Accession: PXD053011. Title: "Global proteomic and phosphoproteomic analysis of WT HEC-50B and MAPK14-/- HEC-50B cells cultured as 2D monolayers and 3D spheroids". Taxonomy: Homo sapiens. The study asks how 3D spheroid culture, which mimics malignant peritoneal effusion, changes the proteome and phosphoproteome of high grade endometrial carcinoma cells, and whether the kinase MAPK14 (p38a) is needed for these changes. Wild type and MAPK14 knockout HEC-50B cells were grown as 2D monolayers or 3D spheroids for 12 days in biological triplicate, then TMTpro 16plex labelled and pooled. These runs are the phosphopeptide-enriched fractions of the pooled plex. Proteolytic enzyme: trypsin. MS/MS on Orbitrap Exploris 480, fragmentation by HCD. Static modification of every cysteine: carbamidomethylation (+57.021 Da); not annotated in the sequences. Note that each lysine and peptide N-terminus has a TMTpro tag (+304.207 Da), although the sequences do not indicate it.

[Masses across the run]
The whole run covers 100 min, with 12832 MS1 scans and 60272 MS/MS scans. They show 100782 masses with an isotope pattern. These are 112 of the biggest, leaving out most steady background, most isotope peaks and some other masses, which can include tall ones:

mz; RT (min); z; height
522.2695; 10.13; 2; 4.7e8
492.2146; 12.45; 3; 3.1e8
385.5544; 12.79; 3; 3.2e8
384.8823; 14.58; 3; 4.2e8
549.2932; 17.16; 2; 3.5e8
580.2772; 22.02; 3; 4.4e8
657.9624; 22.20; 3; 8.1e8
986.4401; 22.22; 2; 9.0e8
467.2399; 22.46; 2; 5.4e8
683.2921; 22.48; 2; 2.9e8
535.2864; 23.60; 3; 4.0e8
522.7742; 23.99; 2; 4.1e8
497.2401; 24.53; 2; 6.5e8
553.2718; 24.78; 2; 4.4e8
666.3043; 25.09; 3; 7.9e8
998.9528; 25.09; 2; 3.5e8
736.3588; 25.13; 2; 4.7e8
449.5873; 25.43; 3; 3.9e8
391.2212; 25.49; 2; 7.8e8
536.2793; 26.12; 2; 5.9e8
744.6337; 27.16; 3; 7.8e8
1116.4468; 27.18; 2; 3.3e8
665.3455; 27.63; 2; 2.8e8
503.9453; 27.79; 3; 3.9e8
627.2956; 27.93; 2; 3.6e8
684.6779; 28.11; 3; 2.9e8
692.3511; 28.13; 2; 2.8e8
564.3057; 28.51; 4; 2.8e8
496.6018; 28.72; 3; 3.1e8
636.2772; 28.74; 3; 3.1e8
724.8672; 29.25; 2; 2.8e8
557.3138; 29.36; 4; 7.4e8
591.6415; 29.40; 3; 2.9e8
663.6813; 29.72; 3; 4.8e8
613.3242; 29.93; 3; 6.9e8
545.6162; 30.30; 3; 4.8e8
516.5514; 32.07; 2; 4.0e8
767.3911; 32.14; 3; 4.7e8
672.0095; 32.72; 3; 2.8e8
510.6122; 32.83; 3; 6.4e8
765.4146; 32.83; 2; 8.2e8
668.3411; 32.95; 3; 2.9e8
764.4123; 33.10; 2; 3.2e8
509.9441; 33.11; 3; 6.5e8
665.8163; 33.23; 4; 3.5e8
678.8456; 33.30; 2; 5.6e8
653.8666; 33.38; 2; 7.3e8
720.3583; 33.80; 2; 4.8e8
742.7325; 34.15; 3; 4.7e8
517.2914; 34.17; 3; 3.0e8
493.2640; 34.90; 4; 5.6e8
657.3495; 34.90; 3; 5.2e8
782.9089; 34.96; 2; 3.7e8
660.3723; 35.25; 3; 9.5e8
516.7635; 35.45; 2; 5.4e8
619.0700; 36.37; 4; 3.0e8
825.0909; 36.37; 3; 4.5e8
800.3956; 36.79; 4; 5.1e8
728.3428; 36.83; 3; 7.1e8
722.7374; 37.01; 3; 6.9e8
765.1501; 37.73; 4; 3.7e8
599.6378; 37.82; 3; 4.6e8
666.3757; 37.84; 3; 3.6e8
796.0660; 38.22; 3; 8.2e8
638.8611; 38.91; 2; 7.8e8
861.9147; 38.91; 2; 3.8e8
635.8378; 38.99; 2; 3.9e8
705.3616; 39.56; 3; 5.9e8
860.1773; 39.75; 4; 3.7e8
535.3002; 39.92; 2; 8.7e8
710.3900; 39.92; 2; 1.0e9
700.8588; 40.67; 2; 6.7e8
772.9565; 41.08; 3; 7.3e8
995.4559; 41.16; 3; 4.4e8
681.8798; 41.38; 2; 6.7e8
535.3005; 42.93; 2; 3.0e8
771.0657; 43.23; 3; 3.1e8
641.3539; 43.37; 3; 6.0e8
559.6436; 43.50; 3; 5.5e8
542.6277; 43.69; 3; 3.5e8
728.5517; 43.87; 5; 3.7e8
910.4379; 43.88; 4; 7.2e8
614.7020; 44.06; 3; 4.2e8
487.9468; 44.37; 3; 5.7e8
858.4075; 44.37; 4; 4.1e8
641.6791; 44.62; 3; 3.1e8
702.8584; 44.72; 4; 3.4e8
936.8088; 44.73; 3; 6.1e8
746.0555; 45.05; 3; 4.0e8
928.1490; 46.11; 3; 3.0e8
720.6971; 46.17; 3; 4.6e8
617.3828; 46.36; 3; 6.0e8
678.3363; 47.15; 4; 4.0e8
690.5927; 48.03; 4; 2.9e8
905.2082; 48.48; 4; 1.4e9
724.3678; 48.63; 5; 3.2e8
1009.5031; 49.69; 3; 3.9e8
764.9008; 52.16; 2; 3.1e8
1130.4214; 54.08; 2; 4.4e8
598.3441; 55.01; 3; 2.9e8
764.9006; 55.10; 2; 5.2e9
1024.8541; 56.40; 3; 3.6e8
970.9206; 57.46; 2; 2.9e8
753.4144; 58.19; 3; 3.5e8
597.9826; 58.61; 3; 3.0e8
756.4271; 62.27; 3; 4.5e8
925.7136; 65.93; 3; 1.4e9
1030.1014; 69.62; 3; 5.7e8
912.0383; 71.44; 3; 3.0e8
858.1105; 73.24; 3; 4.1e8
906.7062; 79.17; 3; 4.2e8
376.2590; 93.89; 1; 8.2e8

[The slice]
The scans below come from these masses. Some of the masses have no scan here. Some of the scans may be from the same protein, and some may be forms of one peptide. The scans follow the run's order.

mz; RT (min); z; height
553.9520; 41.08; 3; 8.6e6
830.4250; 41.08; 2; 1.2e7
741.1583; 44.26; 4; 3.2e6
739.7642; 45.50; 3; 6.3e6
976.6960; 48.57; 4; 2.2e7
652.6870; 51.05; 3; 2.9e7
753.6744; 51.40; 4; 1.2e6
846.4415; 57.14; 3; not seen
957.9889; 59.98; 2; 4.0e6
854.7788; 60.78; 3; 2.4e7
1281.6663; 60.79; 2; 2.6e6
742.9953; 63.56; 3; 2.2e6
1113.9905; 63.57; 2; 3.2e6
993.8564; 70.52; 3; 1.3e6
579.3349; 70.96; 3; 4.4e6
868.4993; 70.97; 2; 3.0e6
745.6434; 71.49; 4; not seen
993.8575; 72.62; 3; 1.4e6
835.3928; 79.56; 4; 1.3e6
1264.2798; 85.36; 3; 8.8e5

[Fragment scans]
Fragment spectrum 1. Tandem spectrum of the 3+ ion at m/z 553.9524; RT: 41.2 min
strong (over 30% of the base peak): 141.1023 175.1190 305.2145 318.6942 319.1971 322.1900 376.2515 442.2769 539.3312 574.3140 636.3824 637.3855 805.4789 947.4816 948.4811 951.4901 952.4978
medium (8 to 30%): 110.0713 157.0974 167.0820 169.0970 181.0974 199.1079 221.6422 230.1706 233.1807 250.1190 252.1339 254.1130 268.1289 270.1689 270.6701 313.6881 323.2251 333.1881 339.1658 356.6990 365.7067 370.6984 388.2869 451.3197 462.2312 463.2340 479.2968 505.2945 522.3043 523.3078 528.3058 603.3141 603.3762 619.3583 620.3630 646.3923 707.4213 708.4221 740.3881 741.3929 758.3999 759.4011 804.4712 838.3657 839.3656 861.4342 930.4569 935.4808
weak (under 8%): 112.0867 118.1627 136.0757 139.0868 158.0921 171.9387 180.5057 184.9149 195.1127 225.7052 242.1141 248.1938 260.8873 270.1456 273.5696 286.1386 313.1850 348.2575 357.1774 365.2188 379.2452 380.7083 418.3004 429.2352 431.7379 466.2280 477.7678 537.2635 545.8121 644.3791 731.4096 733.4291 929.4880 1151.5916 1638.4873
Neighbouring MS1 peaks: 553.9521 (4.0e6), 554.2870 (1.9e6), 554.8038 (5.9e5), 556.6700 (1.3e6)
Interpreted peaks: 175.1190 = y1 +R, 442.2769 = y4 +PGL, 221.6422 = y4 2+, 539.3312 = y5 +P, 270.1689 = y5 2+, 636.3824 = y6 +P, 318.6942 = y6 2+, 707.4213 = y7 +A, 804.4712 = y8 +P, 376.2515 = b1 +A, 505.2945 = b2 +E, 158.0921 = y1-NH3, 522.3043 = y5-NH3, 619.3583 = y6-NH3, 574.3140 = b3-H3PO4, 758.3999 = b5-H3PO4, 838.3657 = b5-H2O, 348.2575 = a1, 252.1339 = internal PPG, 365.2188 = internal PPGL, 112.0867 = imm R-NH3, 305.2145 = intact tag
Proposed sequence: AES[Phospho]PSPAPPPGLR - 0.95

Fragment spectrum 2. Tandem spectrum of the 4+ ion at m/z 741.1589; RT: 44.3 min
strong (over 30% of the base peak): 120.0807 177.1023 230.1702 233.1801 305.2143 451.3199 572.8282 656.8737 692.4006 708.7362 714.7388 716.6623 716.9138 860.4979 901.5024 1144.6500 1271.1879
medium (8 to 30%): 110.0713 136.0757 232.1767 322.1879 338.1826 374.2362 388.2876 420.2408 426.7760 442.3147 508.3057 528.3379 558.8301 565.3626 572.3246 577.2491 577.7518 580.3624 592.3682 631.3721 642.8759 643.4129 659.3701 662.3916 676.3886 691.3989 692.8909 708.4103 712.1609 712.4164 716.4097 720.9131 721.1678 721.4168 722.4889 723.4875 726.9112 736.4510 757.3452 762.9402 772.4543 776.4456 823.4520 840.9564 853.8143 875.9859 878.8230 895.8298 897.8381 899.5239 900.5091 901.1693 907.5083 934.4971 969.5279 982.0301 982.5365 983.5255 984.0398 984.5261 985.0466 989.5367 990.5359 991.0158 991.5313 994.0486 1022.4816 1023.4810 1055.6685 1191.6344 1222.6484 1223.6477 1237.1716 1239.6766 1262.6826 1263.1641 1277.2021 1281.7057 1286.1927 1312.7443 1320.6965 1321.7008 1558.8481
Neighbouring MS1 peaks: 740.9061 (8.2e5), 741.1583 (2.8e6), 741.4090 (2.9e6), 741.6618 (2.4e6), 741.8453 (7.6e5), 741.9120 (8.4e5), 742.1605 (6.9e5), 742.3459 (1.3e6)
Interpreted peaks: 451.3199 = y1 +K, 442.3147 = y2 2+ +K, 1055.6685 = y4 +GD, 528.3379 = y4 2+, 592.3682 = y5 2+ +Q, 420.2408 = b1 +D, 426.7760 = b2 2+ +K, 508.3057 = b3 2+ +Y, 1144.6500 = b4 +E, 572.8282 = b4 2+, 1312.7443 = b6 +PA, 656.8737 = b6 2+, 691.3989 = y7-H3PO4 2+, 860.4979 = y11-H3PO4 2+, 1262.6826 = y14-H2O 2+, 840.9564 = b10-H3PO4 2+, 991.0158 = b13-H3PO4 2+, 716.6623 = parent-H3PO4 4+, 136.0757 = imm Y, 305.2143 = intact tag, 716.9138 = parent-H3PO4 4+ M+1
Proposed sequence: DKYEPAAVS[Phospho]EQGDKK - 0.99

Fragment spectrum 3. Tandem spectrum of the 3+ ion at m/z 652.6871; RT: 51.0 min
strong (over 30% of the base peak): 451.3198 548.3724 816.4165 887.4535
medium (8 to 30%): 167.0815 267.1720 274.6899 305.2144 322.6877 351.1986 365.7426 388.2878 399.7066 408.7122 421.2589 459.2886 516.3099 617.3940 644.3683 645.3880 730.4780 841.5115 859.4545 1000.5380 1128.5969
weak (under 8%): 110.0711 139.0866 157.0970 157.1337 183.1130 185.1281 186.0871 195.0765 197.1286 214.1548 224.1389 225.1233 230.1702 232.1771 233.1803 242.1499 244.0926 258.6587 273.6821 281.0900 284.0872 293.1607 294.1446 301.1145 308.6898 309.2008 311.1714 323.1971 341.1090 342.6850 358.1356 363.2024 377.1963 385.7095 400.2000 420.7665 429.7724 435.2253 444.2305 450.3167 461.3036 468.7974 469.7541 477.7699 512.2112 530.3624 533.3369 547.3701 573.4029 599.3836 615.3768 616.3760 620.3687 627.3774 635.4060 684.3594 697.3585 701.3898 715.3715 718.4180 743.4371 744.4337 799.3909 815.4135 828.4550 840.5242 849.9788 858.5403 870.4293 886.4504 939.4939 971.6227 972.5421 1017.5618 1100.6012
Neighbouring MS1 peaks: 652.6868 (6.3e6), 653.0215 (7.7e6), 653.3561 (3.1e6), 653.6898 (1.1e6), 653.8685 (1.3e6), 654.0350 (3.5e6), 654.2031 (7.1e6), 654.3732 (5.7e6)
Interpreted peaks: no ion series assigned
Proposed sequence: not identified

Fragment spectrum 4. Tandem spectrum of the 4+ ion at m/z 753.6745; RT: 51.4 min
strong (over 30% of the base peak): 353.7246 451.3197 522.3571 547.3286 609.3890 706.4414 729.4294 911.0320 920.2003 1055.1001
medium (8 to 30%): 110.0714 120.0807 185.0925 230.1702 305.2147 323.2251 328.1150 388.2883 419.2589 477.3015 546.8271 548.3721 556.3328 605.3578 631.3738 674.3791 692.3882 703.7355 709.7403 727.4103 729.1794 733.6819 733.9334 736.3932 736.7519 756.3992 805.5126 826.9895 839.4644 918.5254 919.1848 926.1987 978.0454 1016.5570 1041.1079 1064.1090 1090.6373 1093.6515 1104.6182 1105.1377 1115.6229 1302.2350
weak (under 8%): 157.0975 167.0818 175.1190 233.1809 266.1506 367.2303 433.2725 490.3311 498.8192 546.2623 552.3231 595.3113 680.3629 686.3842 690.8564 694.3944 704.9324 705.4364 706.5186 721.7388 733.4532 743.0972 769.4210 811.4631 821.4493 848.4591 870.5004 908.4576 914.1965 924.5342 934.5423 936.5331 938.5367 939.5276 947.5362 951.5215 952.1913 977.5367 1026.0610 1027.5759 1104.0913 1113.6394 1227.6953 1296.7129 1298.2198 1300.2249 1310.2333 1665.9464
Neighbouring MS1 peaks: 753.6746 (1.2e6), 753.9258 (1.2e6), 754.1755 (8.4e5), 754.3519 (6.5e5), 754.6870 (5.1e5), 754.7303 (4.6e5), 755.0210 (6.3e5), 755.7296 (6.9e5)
Interpreted peaks: 451.3197 = y1 +K, 522.3571 = y2 +A, 609.3890 = y3 +S, 706.4414 = y4 +P, 353.7246 = y4 2+, 805.5126 = y5 +V, 826.9895 = y13 2+, 911.0320 = y15 2+ +PA, 477.3015 = b3 2+ +KSE, 680.3629 = b7 2+, 1104.0913 = b15 2+, 736.3932 = b15 3+, 769.4210 = b16 3+ +V, 1093.6515 = b5-H3PO4, 547.3286 = b5-H3PO4 2+, 631.3738 = b7-H3PO4 2+, 1055.1001 = b15-H3PO4 2+, 729.1794 = parent-H3PO4 4+, 266.1506 = internal PAP, 595.3113 = internal PPASLE, 305.2147 = intact tag, 729.4294 = parent-H3PO4 4+ M+1
Proposed sequence: KSEAS[Phospho]PAPRPPASLEVPSAK - 0.99

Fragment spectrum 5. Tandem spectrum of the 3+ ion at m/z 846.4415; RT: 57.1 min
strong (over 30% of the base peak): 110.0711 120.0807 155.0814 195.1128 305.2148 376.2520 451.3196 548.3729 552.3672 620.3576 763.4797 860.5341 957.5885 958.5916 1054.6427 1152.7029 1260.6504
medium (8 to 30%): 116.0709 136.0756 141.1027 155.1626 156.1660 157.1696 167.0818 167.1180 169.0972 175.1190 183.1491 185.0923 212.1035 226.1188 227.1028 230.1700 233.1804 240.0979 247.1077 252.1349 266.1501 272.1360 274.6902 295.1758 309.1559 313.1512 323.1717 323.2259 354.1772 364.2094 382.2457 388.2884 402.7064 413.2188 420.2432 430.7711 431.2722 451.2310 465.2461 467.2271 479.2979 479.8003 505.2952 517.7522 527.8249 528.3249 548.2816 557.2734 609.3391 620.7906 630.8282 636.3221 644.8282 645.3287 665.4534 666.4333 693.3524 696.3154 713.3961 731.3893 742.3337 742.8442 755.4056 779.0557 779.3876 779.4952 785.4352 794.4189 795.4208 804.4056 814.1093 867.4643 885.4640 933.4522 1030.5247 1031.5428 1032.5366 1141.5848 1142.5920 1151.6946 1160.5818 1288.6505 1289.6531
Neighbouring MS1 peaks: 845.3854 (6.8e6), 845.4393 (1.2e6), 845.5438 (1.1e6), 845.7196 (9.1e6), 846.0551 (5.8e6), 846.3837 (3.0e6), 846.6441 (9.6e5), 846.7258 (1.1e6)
Interpreted peaks: 175.1190 = y1 +R, 666.4333 = y6, 763.4797 = y7 +P, 382.2457 = y7 2+, 860.5341 = y8 +P, 430.7711 = y8 2+, 957.5885 = y9 +P, 479.2979 = y9 2+, 1054.6427 = y10 +P, 527.8249 = y10 2+, 1151.6946 = y11 +P, 1288.6505 = b10-H3PO4, 644.8282 = b10-H3PO4 2+, 693.3524 = b11-H3PO4 2+, 305.2148 = intact tag, 479.8003 = y9 2+ M+1, 645.3287 = b10-H3PO4 2+ M+1, 958.5916 = y9 M+1, 1152.7029 = y11 M+1, 1289.6531 = b10-H3PO4 M+1
Proposed sequence: RGSLGEEGS[Phospho]EPPPPPPLPLAR - 0.70; RGS[Phospho]LGEEGSEPPPPPPLPLAR - 0.20

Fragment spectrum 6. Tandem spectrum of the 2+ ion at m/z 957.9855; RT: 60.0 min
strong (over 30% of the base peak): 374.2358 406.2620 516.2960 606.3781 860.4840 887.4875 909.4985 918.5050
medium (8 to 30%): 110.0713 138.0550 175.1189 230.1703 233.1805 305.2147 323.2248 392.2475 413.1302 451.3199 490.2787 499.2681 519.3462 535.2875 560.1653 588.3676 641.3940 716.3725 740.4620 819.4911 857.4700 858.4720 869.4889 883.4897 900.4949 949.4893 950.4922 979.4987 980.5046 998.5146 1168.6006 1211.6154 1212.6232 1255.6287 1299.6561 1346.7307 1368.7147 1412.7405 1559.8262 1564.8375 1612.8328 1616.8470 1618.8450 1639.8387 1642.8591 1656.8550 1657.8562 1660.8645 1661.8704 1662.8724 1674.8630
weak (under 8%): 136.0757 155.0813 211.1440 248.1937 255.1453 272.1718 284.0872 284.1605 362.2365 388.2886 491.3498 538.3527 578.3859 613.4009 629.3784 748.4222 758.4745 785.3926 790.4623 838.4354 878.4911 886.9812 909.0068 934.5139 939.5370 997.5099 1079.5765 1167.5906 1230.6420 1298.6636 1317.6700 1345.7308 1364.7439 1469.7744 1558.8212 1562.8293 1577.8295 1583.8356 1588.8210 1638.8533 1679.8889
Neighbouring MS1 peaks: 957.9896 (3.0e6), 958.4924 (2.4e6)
Interpreted peaks: 175.1189 = y1 +R, 516.2960 = y4 +PLM, 629.3784 = y5 +I, 857.4700 = y7 +NN, 406.2620 = b1 +T, 519.3462 = b2 +I, 606.3781 = b3 +S, 790.4623 = b5 +PS, 499.2681 = y4-NH3, 1211.6154 = y11-H3PO4, 1298.6636 = y12-H3PO4, 588.3676 = b3-H2O, 491.3498 = a2, 578.3859 = a3, 909.0068 = parent-H3PO4 2+, 305.2147 = intact tag
Proposed sequence: TISPSTS[Phospho]NNIPLMR - 0.60; TISPST[Phospho]SNNIPLMR - 0.35

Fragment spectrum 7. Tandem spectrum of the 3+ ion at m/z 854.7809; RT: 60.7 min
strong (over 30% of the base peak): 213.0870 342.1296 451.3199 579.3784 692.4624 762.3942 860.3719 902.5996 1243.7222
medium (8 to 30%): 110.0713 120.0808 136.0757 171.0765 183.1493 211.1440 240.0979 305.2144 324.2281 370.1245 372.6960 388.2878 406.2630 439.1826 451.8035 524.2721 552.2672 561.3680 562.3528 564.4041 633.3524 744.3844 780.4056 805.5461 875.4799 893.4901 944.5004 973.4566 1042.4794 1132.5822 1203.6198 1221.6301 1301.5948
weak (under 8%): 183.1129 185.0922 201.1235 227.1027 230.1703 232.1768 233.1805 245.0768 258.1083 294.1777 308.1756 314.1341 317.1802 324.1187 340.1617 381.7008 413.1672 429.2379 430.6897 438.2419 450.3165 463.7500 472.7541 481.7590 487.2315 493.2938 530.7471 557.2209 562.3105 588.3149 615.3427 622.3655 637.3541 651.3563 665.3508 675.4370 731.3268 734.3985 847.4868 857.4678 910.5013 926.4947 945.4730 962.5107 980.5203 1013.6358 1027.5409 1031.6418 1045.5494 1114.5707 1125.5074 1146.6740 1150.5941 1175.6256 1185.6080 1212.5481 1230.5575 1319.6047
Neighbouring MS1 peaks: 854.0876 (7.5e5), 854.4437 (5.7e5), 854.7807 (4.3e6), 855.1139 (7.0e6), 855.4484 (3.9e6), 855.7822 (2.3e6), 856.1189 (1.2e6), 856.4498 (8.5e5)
Interpreted peaks: 451.3199 = y1 +K, 579.3784 = y2 +Q, 692.4624 = y3 +L, 805.5461 = y4 +L, 902.5996 = y5 +P, 451.8035 = y5 2+, 1031.6418 = y6 +E, 1146.6740 = y7 +D, 1243.7222 = y8 +P, 622.3655 = y8 2+, 406.2630 = b1 +T, 493.2938 = b2 +S, 731.3268 = b4 +S[Phospho]A, 860.3719 = b5 +E, 973.4566 = b6 +L, 1319.6047 = b10, 561.3680 = y2-H2O, 562.3528 = y2-NH3, 675.4370 = y3-NH3, 1013.6358 = y6-H2O, 562.3105 = b3-H3PO4, 633.3524 = b4-H3PO4, 762.3942 = b5-H3PO4, 875.4799 = b6-H3PO4, 962.5107 = b7-H3PO4, 1042.4794 = b7-H2O, 1150.5941 = b9-H3PO4, 1230.5575 = b9-H2O, 1221.6301 = b10-H3PO4, 1301.5948 = b10-H2O, 183.1129 = internal LS-H2O, 183.1493 = internal PL-CO, 185.0922 = internal PD-CO, 201.1235 = internal LS, 211.1440 = internal PL, 213.0870 = internal PD, 227.1027 = internal EP, 245.0768 = internal DE, 324.1187 = internal PDE-H2O, 324.2281 = internal PLL, 342.1296 = internal PDE, 413.1672 = internal APDE, 439.1826 = internal PDEP, 552.2672 = internal PDEPL, 665.3508 = internal PDEPLL, 305.2144 = intact tag
Proposed sequence: TSS[Phospho]AELSTSAPDEPLLQK - 0.95

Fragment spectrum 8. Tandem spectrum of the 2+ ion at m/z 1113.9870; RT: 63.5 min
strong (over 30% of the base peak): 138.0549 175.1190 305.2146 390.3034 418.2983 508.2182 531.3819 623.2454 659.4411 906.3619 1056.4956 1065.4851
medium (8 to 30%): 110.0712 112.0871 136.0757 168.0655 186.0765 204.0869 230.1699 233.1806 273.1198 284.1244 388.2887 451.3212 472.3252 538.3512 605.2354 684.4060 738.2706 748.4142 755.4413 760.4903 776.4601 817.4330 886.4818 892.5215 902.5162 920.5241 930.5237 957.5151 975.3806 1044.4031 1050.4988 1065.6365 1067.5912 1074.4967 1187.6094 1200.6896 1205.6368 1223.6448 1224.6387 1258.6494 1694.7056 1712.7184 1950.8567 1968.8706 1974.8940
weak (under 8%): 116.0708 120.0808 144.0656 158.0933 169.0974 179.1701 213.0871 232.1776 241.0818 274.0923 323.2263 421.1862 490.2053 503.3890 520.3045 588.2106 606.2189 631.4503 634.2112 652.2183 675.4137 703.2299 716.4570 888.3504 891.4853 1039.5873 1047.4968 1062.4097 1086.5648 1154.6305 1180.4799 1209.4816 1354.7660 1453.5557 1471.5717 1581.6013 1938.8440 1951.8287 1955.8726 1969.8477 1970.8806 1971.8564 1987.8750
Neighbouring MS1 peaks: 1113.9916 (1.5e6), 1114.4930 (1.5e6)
Interpreted peaks: 175.1190 = y1 +R, 421.1862 = y3 +MD, 508.2182 = y4 +S, 623.2454 = y5 +D, 738.2706 = y6 +D, 906.3619 = y8 +PA, 418.2983 = b1 +L, 531.3819 = b2 +L, 659.4411 = b3 +Q, 760.4903 = b4 +T, 920.5241 = b5 +C, 1067.5912 = b6 +F, 1154.6305 = b7 +S, 158.0933 = y1-NH3, 273.1198 = y2-NH3, 490.2053 = y4-H2O, 605.2354 = y5-H2O, 606.2189 = y5-NH3, 888.3504 = y8-H2O, 975.3806 = y9-H3PO4, 1062.4097 = y10-H3PO4, 1209.4816 = y11-H3PO4, 902.5162 = b5-H2O, 1223.6448 = b8-H3PO4, 390.3034 = a1, 503.3890 = a2, 631.4503 = a3, 892.5215 = a5, 1039.5873 = a6, 169.0974 = internal PA, 284.1244 = internal PAD, 112.0871 = imm R-NH3, 120.0808 = imm F, 305.2146 = intact tag, 1224.6387 = b8-H3PO4 M+1
Proposed sequence: LLQTCFSS[Phospho]PADDSMDR - 0.98

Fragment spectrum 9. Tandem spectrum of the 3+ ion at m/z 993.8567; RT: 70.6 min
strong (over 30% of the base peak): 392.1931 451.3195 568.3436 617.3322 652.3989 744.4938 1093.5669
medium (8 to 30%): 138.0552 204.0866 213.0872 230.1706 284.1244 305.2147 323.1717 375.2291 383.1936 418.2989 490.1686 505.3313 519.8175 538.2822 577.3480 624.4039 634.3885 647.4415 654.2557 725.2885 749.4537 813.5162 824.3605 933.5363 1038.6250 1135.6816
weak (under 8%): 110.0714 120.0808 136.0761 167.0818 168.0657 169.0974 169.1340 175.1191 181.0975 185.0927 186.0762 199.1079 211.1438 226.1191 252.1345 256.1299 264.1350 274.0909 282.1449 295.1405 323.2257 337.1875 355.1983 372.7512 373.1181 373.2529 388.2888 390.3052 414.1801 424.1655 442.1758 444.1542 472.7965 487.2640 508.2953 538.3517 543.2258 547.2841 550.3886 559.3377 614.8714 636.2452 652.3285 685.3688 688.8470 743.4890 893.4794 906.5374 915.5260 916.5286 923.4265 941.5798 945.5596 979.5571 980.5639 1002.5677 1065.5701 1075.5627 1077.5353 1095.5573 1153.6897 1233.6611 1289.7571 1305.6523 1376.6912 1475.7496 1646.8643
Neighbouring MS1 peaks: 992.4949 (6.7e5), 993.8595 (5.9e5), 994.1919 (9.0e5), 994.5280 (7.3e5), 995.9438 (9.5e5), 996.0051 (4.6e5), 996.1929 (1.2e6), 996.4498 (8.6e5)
Interpreted peaks: 451.3195 = y1 +K, 550.3886 = y2 +V, 647.4415 = y3 +P, 744.4938 = y4 +P, 372.7512 = y4 2+, 1233.6611 = y9, 617.3322 = y9 2+, 418.2989 = b1 +I, 505.3313 = b2 +S, 652.3989 = b3 +F, 749.4537 = b4 +P, 933.5363 = b6 +PS, 1093.5669 = b7 +C, 1305.6523 = b9 +PD, 1376.6912 = b10 +A, 1475.7496 = b11 +V, 813.5162 = y5-H3PO4, 893.4794 = y5-H2O, 941.5798 = y7-H3PO4, 1038.6250 = y8-H3PO4, 519.8175 = y8-H3PO4 2+, 1135.6816 = y9-H3PO4, 568.3436 = y9-H3PO4 2+, 634.3885 = b3-H2O, 915.5260 = b6-H2O, 1075.5627 = b7-H2O, 390.3052 = a1, 624.4039 = a3, 1065.5701 = a7, 167.0818 = internal PS-H2O, 181.0975 = internal TP-H2O, 185.0927 = internal PS, 199.1079 = internal TP, 213.0872 = internal PD, 226.1191 = internal PGA, 252.1345 = internal PPG, 264.1350 = internal PPS-H2O, 282.1449 = internal PPS, 284.1244 = internal PDA, 323.1717 = internal PPGA, 373.1181 = internal CPD, 383.1936 = internal PDAV, 442.1758 = internal PPSC, 444.1542 = internal CPDA, 490.1686 = internal PPGAS[Phospho], 654.2557 = internal PPSCPD, 120.0808 = imm F, 305.2147 = intact tag, 916.5286 = b6-H2O M+1
Proposed sequence: ISFPPSCPDAVVATPPGAS[Phospho]PPVK - 0.99

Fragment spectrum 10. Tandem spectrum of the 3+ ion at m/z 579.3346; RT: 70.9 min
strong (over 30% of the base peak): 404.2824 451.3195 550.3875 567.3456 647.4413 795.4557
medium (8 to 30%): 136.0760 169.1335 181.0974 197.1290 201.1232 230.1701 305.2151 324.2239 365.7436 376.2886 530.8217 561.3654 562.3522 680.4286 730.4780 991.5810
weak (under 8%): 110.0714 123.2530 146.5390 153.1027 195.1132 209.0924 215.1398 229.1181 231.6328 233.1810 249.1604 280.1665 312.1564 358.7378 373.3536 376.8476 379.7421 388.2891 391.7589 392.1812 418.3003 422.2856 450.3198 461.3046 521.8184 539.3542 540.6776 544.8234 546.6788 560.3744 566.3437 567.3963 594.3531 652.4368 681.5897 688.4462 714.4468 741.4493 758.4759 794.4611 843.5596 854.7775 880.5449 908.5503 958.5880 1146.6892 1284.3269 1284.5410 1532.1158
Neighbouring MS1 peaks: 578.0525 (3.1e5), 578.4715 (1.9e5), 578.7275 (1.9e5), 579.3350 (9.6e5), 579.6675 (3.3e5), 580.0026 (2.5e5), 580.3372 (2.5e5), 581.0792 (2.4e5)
Interpreted peaks: 451.3195 = y1 +K, 550.3875 = y2 +V, 647.4413 = y3 +P, 324.2239 = y3 2+, 404.2824 = b1 +V, 567.3456 = b2 +Y, 680.4286 = b3 +L, 795.4557 = b4 +D, 730.4780 = y4-H3PO4, 365.7436 = y4-H3PO4 2+, 843.5596 = y5-H3PO4, 422.2856 = y5-H3PO4 2+, 958.5880 = y6-H3PO4, 991.5810 = b6-H3PO4, 376.2886 = a1, 539.3542 = a2, 652.4368 = a3, 546.6788 = parent-H3PO4 3+, 169.1335 = internal PV-CO, 197.1290 = internal PV, 201.1232 = internal LD-CO, 229.1181 = internal LD, 392.1812 = internal YLD, 136.0760 = imm Y, 305.2151 = intact tag
Proposed sequence: VYLDLT[Phospho]PVK - 0.99

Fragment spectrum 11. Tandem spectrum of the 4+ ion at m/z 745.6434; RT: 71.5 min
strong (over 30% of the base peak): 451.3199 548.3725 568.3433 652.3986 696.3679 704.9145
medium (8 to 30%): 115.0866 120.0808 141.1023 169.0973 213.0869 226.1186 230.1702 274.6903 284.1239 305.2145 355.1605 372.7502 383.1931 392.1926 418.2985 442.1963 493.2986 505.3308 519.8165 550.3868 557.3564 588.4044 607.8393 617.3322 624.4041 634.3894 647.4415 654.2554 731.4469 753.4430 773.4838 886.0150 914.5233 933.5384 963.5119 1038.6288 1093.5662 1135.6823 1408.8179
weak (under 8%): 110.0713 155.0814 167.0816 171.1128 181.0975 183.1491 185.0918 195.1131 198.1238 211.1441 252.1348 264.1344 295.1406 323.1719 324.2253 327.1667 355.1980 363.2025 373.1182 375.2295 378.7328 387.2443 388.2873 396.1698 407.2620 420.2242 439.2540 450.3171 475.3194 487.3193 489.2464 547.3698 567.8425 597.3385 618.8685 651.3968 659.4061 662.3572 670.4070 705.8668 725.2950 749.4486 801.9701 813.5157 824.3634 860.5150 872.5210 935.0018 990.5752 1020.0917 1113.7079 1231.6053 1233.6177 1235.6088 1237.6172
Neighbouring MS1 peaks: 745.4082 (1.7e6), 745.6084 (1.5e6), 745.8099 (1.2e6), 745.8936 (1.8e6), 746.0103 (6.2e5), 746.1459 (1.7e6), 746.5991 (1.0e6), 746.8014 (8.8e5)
Same neutral mass as scan 9, in a different charge state. The peaks in common include that scan's b4, b6, b7, y1, y2, y3, y4 2+ and y9 2+.
Interpreted peaks: 451.3199 = y1 +K, 550.3868 = y2 +V, 647.4415 = y3 +P, 324.2253 = y3 2+, 372.7502 = y4 2+ +P, 617.3322 = y9 2+, 418.2985 = b1 +I, 505.3308 = b2 +S, 652.3986 = b3 +F, 749.4486 = b4 +P, 933.5384 = b6 +PS, 1093.5662 = b7 +C, 813.5157 = y5-H3PO4, 407.2620 = y5-H3PO4 2+, 1038.6288 = y8-H3PO4, 519.8165 = y8-H3PO4 2+, 1135.6823 = y9-H3PO4, 568.3433 = y9-H3PO4 2+, 618.8685 = y10-H3PO4 2+, 935.0018 = y16-H2O 2+, 487.3193 = b2-H2O, 634.3894 = b3-H2O, 731.4469 = b4-H2O, 624.4041 = a3, 226.1186 = internal PGA, 252.1348 = internal PPG, 284.1239 = internal PDA, 323.1719 = internal PPGA, 373.1182 = internal CPD, 383.1931 = internal PDAV, 654.2554 = internal PPSCPD, 120.0808 = imm F, 305.2145 = intact tag
Proposed sequence: ISFPPSCPDAVVATPPGAS[Phospho]PPVK - 0.99

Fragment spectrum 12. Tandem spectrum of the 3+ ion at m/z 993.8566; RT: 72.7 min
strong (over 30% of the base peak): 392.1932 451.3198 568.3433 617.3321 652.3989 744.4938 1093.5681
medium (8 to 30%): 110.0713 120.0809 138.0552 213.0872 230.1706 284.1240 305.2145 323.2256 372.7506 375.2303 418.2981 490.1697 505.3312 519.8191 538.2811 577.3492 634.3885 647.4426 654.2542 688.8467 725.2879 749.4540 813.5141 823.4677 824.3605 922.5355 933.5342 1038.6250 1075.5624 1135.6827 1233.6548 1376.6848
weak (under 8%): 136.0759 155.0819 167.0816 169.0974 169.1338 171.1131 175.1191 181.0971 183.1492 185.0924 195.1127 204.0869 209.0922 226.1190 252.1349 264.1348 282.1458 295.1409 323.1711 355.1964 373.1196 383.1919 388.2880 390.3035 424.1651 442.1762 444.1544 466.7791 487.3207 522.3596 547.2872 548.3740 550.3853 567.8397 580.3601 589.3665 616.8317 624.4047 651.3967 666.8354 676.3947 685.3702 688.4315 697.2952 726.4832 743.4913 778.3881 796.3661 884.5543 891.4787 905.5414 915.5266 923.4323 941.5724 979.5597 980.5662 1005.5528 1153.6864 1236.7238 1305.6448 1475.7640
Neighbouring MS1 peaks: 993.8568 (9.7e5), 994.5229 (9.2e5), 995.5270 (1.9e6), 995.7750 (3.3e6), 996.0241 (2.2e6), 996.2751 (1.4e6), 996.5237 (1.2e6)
Same precursor as scan 9, but 2 min later. The peaks in common include that scan's b11, y1, y2, y3, y4, y4 2+, y9 and y9 2+.
Interpreted peaks: 451.3198 = y1 +K, 550.3853 = y2 +V, 647.4426 = y3 +P, 744.4938 = y4 +P, 372.7506 = y4 2+, 1233.6548 = y9, 617.3321 = y9 2+, 418.2981 = b1 +I, 505.3312 = b2 +S, 652.3989 = b3 +F, 749.4540 = b4 +P, 933.5342 = b6 +PS, 1093.5681 = b7 +C, 1305.6448 = b9 +PD, 1376.6848 = b10 +A, 1475.7640 = b11 +V, 726.4832 = y4-H2O, 813.5141 = y5-H3PO4, 884.5543 = y6-H3PO4, 941.5724 = y7-H3PO4, 1038.6250 = y8-H3PO4, 519.8191 = y8-H3PO4 2+, 1135.6827 = y9-H3PO4, 568.3433 = y9-H3PO4 2+, 1236.7238 = y10-H3PO4, 487.3207 = b2-H2O, 634.3885 = b3-H2O, 915.5266 = b6-H2O, 1075.5624 = b7-H2O, 390.3035 = a1, 624.4047 = a3, 905.5414 = a6, 155.0819 = internal PG, 167.0816 = internal PS-H2O, 171.1131 = internal AV, 185.0924 = internal PS, 195.1127 = internal PP, 213.0872 = internal PD, 226.1190 = internal PGA, 252.1349 = internal PPG, 264.1348 = internal PPS-H2O, 282.1458 = internal PPS, 284.1240 = internal PDA, 323.1711 = internal PPGA, 373.1196 = internal CPD, 383.1919 = internal PDAV, 442.1762 = internal PPSC, 444.1544 = internal CPDA, 490.1697 = internal PPGAS[Phospho], 654.2542 = internal PPSCPD, 120.0809 = imm F, 305.2145 = intact tag
Proposed sequence: ISFPPSCPDAVVATPPGAS[Phospho]PPVK - 0.99

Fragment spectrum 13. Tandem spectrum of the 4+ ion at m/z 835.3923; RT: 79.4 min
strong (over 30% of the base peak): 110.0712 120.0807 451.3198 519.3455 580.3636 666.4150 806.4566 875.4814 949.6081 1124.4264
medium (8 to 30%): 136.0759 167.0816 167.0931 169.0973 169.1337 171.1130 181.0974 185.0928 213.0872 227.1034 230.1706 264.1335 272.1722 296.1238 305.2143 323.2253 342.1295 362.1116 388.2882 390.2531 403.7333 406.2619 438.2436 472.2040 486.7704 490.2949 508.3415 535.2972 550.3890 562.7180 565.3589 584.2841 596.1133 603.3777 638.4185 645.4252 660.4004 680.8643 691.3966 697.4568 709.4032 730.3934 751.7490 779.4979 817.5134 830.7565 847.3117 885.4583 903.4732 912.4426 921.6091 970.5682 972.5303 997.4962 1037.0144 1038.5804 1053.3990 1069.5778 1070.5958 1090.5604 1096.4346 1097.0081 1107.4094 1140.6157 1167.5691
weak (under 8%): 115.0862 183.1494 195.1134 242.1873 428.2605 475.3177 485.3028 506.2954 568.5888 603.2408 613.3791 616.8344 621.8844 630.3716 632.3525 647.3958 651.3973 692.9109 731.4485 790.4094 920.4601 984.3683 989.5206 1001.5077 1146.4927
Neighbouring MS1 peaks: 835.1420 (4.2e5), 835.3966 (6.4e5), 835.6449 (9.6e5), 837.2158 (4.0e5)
Interpreted peaks: 451.3198 = y1 +K, 580.3636 = y2 +E, 709.4032 = y3 +E, 806.4566 = y4 +P, 403.7333 = y4 2+, 1167.5691 = y7 +PPS[Phospho], 584.2841 = y7 2+, 406.2619 = b1 +T, 519.3455 = b2 +L, 666.4150 = b3 +F, 779.4979 = b4 +L, 949.6081 = b6 +GI, 691.3966 = y3-H2O, 875.4814 = y5-H3PO4, 438.2436 = y5-H3PO4 2+, 972.5303 = y6-H3PO4, 486.7704 = y6-H3PO4 2+, 1069.5778 = y7-H3PO4, 535.2972 = y7-H3PO4 2+, 1140.6157 = y8-H3PO4, 1037.0144 = b16-H3PO4 2+, 638.4185 = a3, 921.6091 = a6, 169.0973 = internal AP, 171.1130 = internal LG, 185.0928 = internal PD-CO, 195.1134 = internal PP, 213.0872 = internal PD, 227.1034 = internal PE, 342.1295 = internal PDE, 362.1116 = internal PPS[Phospho], 603.2408 = internal PDENF, 110.0712 = imm H, 120.0807 = imm F, 305.2143 = intact tag
Proposed sequence: TLFLGIPDENFEDHS[Phospho]APPS[Phospho]PEEK via the M+1 peak - 0.70; TLFLGIPDEN[Deamidated]FEDHS[Phospho]APPS[Phospho]PEEK - 0.25

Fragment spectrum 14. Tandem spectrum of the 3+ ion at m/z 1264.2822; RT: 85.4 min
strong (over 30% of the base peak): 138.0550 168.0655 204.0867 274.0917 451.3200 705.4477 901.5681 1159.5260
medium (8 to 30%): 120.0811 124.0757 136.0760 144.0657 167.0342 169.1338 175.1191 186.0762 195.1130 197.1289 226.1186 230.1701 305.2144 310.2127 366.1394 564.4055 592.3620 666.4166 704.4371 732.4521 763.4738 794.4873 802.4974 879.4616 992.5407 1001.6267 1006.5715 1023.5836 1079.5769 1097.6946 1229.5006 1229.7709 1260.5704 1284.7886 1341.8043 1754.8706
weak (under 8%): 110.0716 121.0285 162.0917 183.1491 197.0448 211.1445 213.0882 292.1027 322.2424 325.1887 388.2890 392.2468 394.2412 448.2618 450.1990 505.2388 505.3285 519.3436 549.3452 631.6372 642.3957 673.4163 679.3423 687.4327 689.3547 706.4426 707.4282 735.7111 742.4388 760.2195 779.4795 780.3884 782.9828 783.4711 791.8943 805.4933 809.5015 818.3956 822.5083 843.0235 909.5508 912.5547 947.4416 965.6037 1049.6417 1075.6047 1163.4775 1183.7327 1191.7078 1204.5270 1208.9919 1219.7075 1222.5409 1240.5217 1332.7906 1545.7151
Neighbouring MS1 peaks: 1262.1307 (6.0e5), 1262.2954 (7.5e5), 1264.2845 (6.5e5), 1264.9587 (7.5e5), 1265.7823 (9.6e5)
Interpreted peaks: 451.3200 = y1 +K, 564.4055 = y2 +L, 794.4873 = y4 +TE, 1006.5715 = y6 +PD, 392.2468 = b1 +S, 505.3285 = b2 +I, 592.3620 = b3 +S, 705.4477 = b4 +L, 802.4974 = b5 +P, 901.5681 = b6 +V, 1097.6946 = b8 +PV, 1075.6047 = y7-H3PO4, 687.4327 = b4-H2O, 310.2127 = internal LPV, 136.0760 = imm Y, 305.2144 = intact tag
Proposed sequence: SISLPVPVLVEDTSSSSEYGS[Phospho]VS[Phospho]PDTELK - 0.20; SISLPVPVLVEDTSSSS[Phospho]EYGSVS[Phospho]PDTELK - 0.10; SISLPVPVLVEDTS[Phospho]SSSEYGSVS[Phospho]PDTELK - 0.10; SISLPVPVLVEDTSSS[Phospho]SEYGSVS[Phospho]PDTELK - 0.10

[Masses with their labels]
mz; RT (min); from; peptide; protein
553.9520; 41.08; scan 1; AES[Phospho]PSPAPPPGLR; SPINDOC
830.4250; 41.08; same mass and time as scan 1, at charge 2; AES[Phospho]PSPAPPPGLR; SPINDOC
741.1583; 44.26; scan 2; DKYEPAAVS[Phospho]EQGDKK; ATP1A1
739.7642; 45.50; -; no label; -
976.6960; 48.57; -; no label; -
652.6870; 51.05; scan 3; no label; -
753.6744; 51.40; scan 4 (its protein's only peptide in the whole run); KSEAS[Phospho]PAPRPPASLEVPSAK; FAM193B (rests on one peptide)
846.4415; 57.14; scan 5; RGSLGEEGS[Phospho]EPPPPPPLPLAR (site uncertain); NFATC4
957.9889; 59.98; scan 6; TISPSTS[Phospho]NNIPLMR (site uncertain); PRKD1 (or a close relative)
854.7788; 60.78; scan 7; TSS[Phospho]AELSTSAPDEPLLQK; PRKD1
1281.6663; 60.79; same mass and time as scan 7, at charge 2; TSS[Phospho]AELSTSAPDEPLLQK; PRKD1
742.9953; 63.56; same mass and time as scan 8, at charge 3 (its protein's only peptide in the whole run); LLQTCFSS[Phospho]PADDSMDR; HSPBP1 (rests on one peptide)
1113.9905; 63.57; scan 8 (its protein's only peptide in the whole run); LLQTCFSS[Phospho]PADDSMDR; HSPBP1 (rests on one peptide)
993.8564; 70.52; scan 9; ISFPPSCPDAVVATPPGAS[Phospho]PPVK; AFAP1L2
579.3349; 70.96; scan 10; VYLDLT[Phospho]PVK; AFAP1L2
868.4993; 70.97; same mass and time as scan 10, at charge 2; VYLDLT[Phospho]PVK; AFAP1L2
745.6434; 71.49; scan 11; ISFPPSCPDAVVATPPGAS[Phospho]PPVK; AFAP1L2
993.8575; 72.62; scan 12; ISFPPSCPDAVVATPPGAS[Phospho]PPVK; AFAP1L2
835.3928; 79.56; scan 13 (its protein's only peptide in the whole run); TLFLGIPDENFEDHS[Phospho]APPS[Phospho]PEEK via the M+1 peak (uncertain); MAP3K5 (rests on one peptide)
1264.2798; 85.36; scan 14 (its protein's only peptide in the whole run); SISLPVPVLVEDTSSSSEYGS[Phospho]VS[Phospho]PDTELK (only a guess); MAP3K5, if the peptide is right (rests on one peptide)

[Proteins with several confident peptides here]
- Scans 6 and 7: 2 peptides of Serine/threonine-protein kinase D1 (PRKD1, Q15139). These scans cover residues 217-234 and 395-408 of its 912 residues. 1 of the peptides could also come from a close relative.
- Scans 9, 10, 11 and 12: 2 peptides of Actin filament-associated protein 1-like 2 (AFAP1L2, Q8N4X5). These scans cover residues 536-544 and 622-644 of its 818 residues.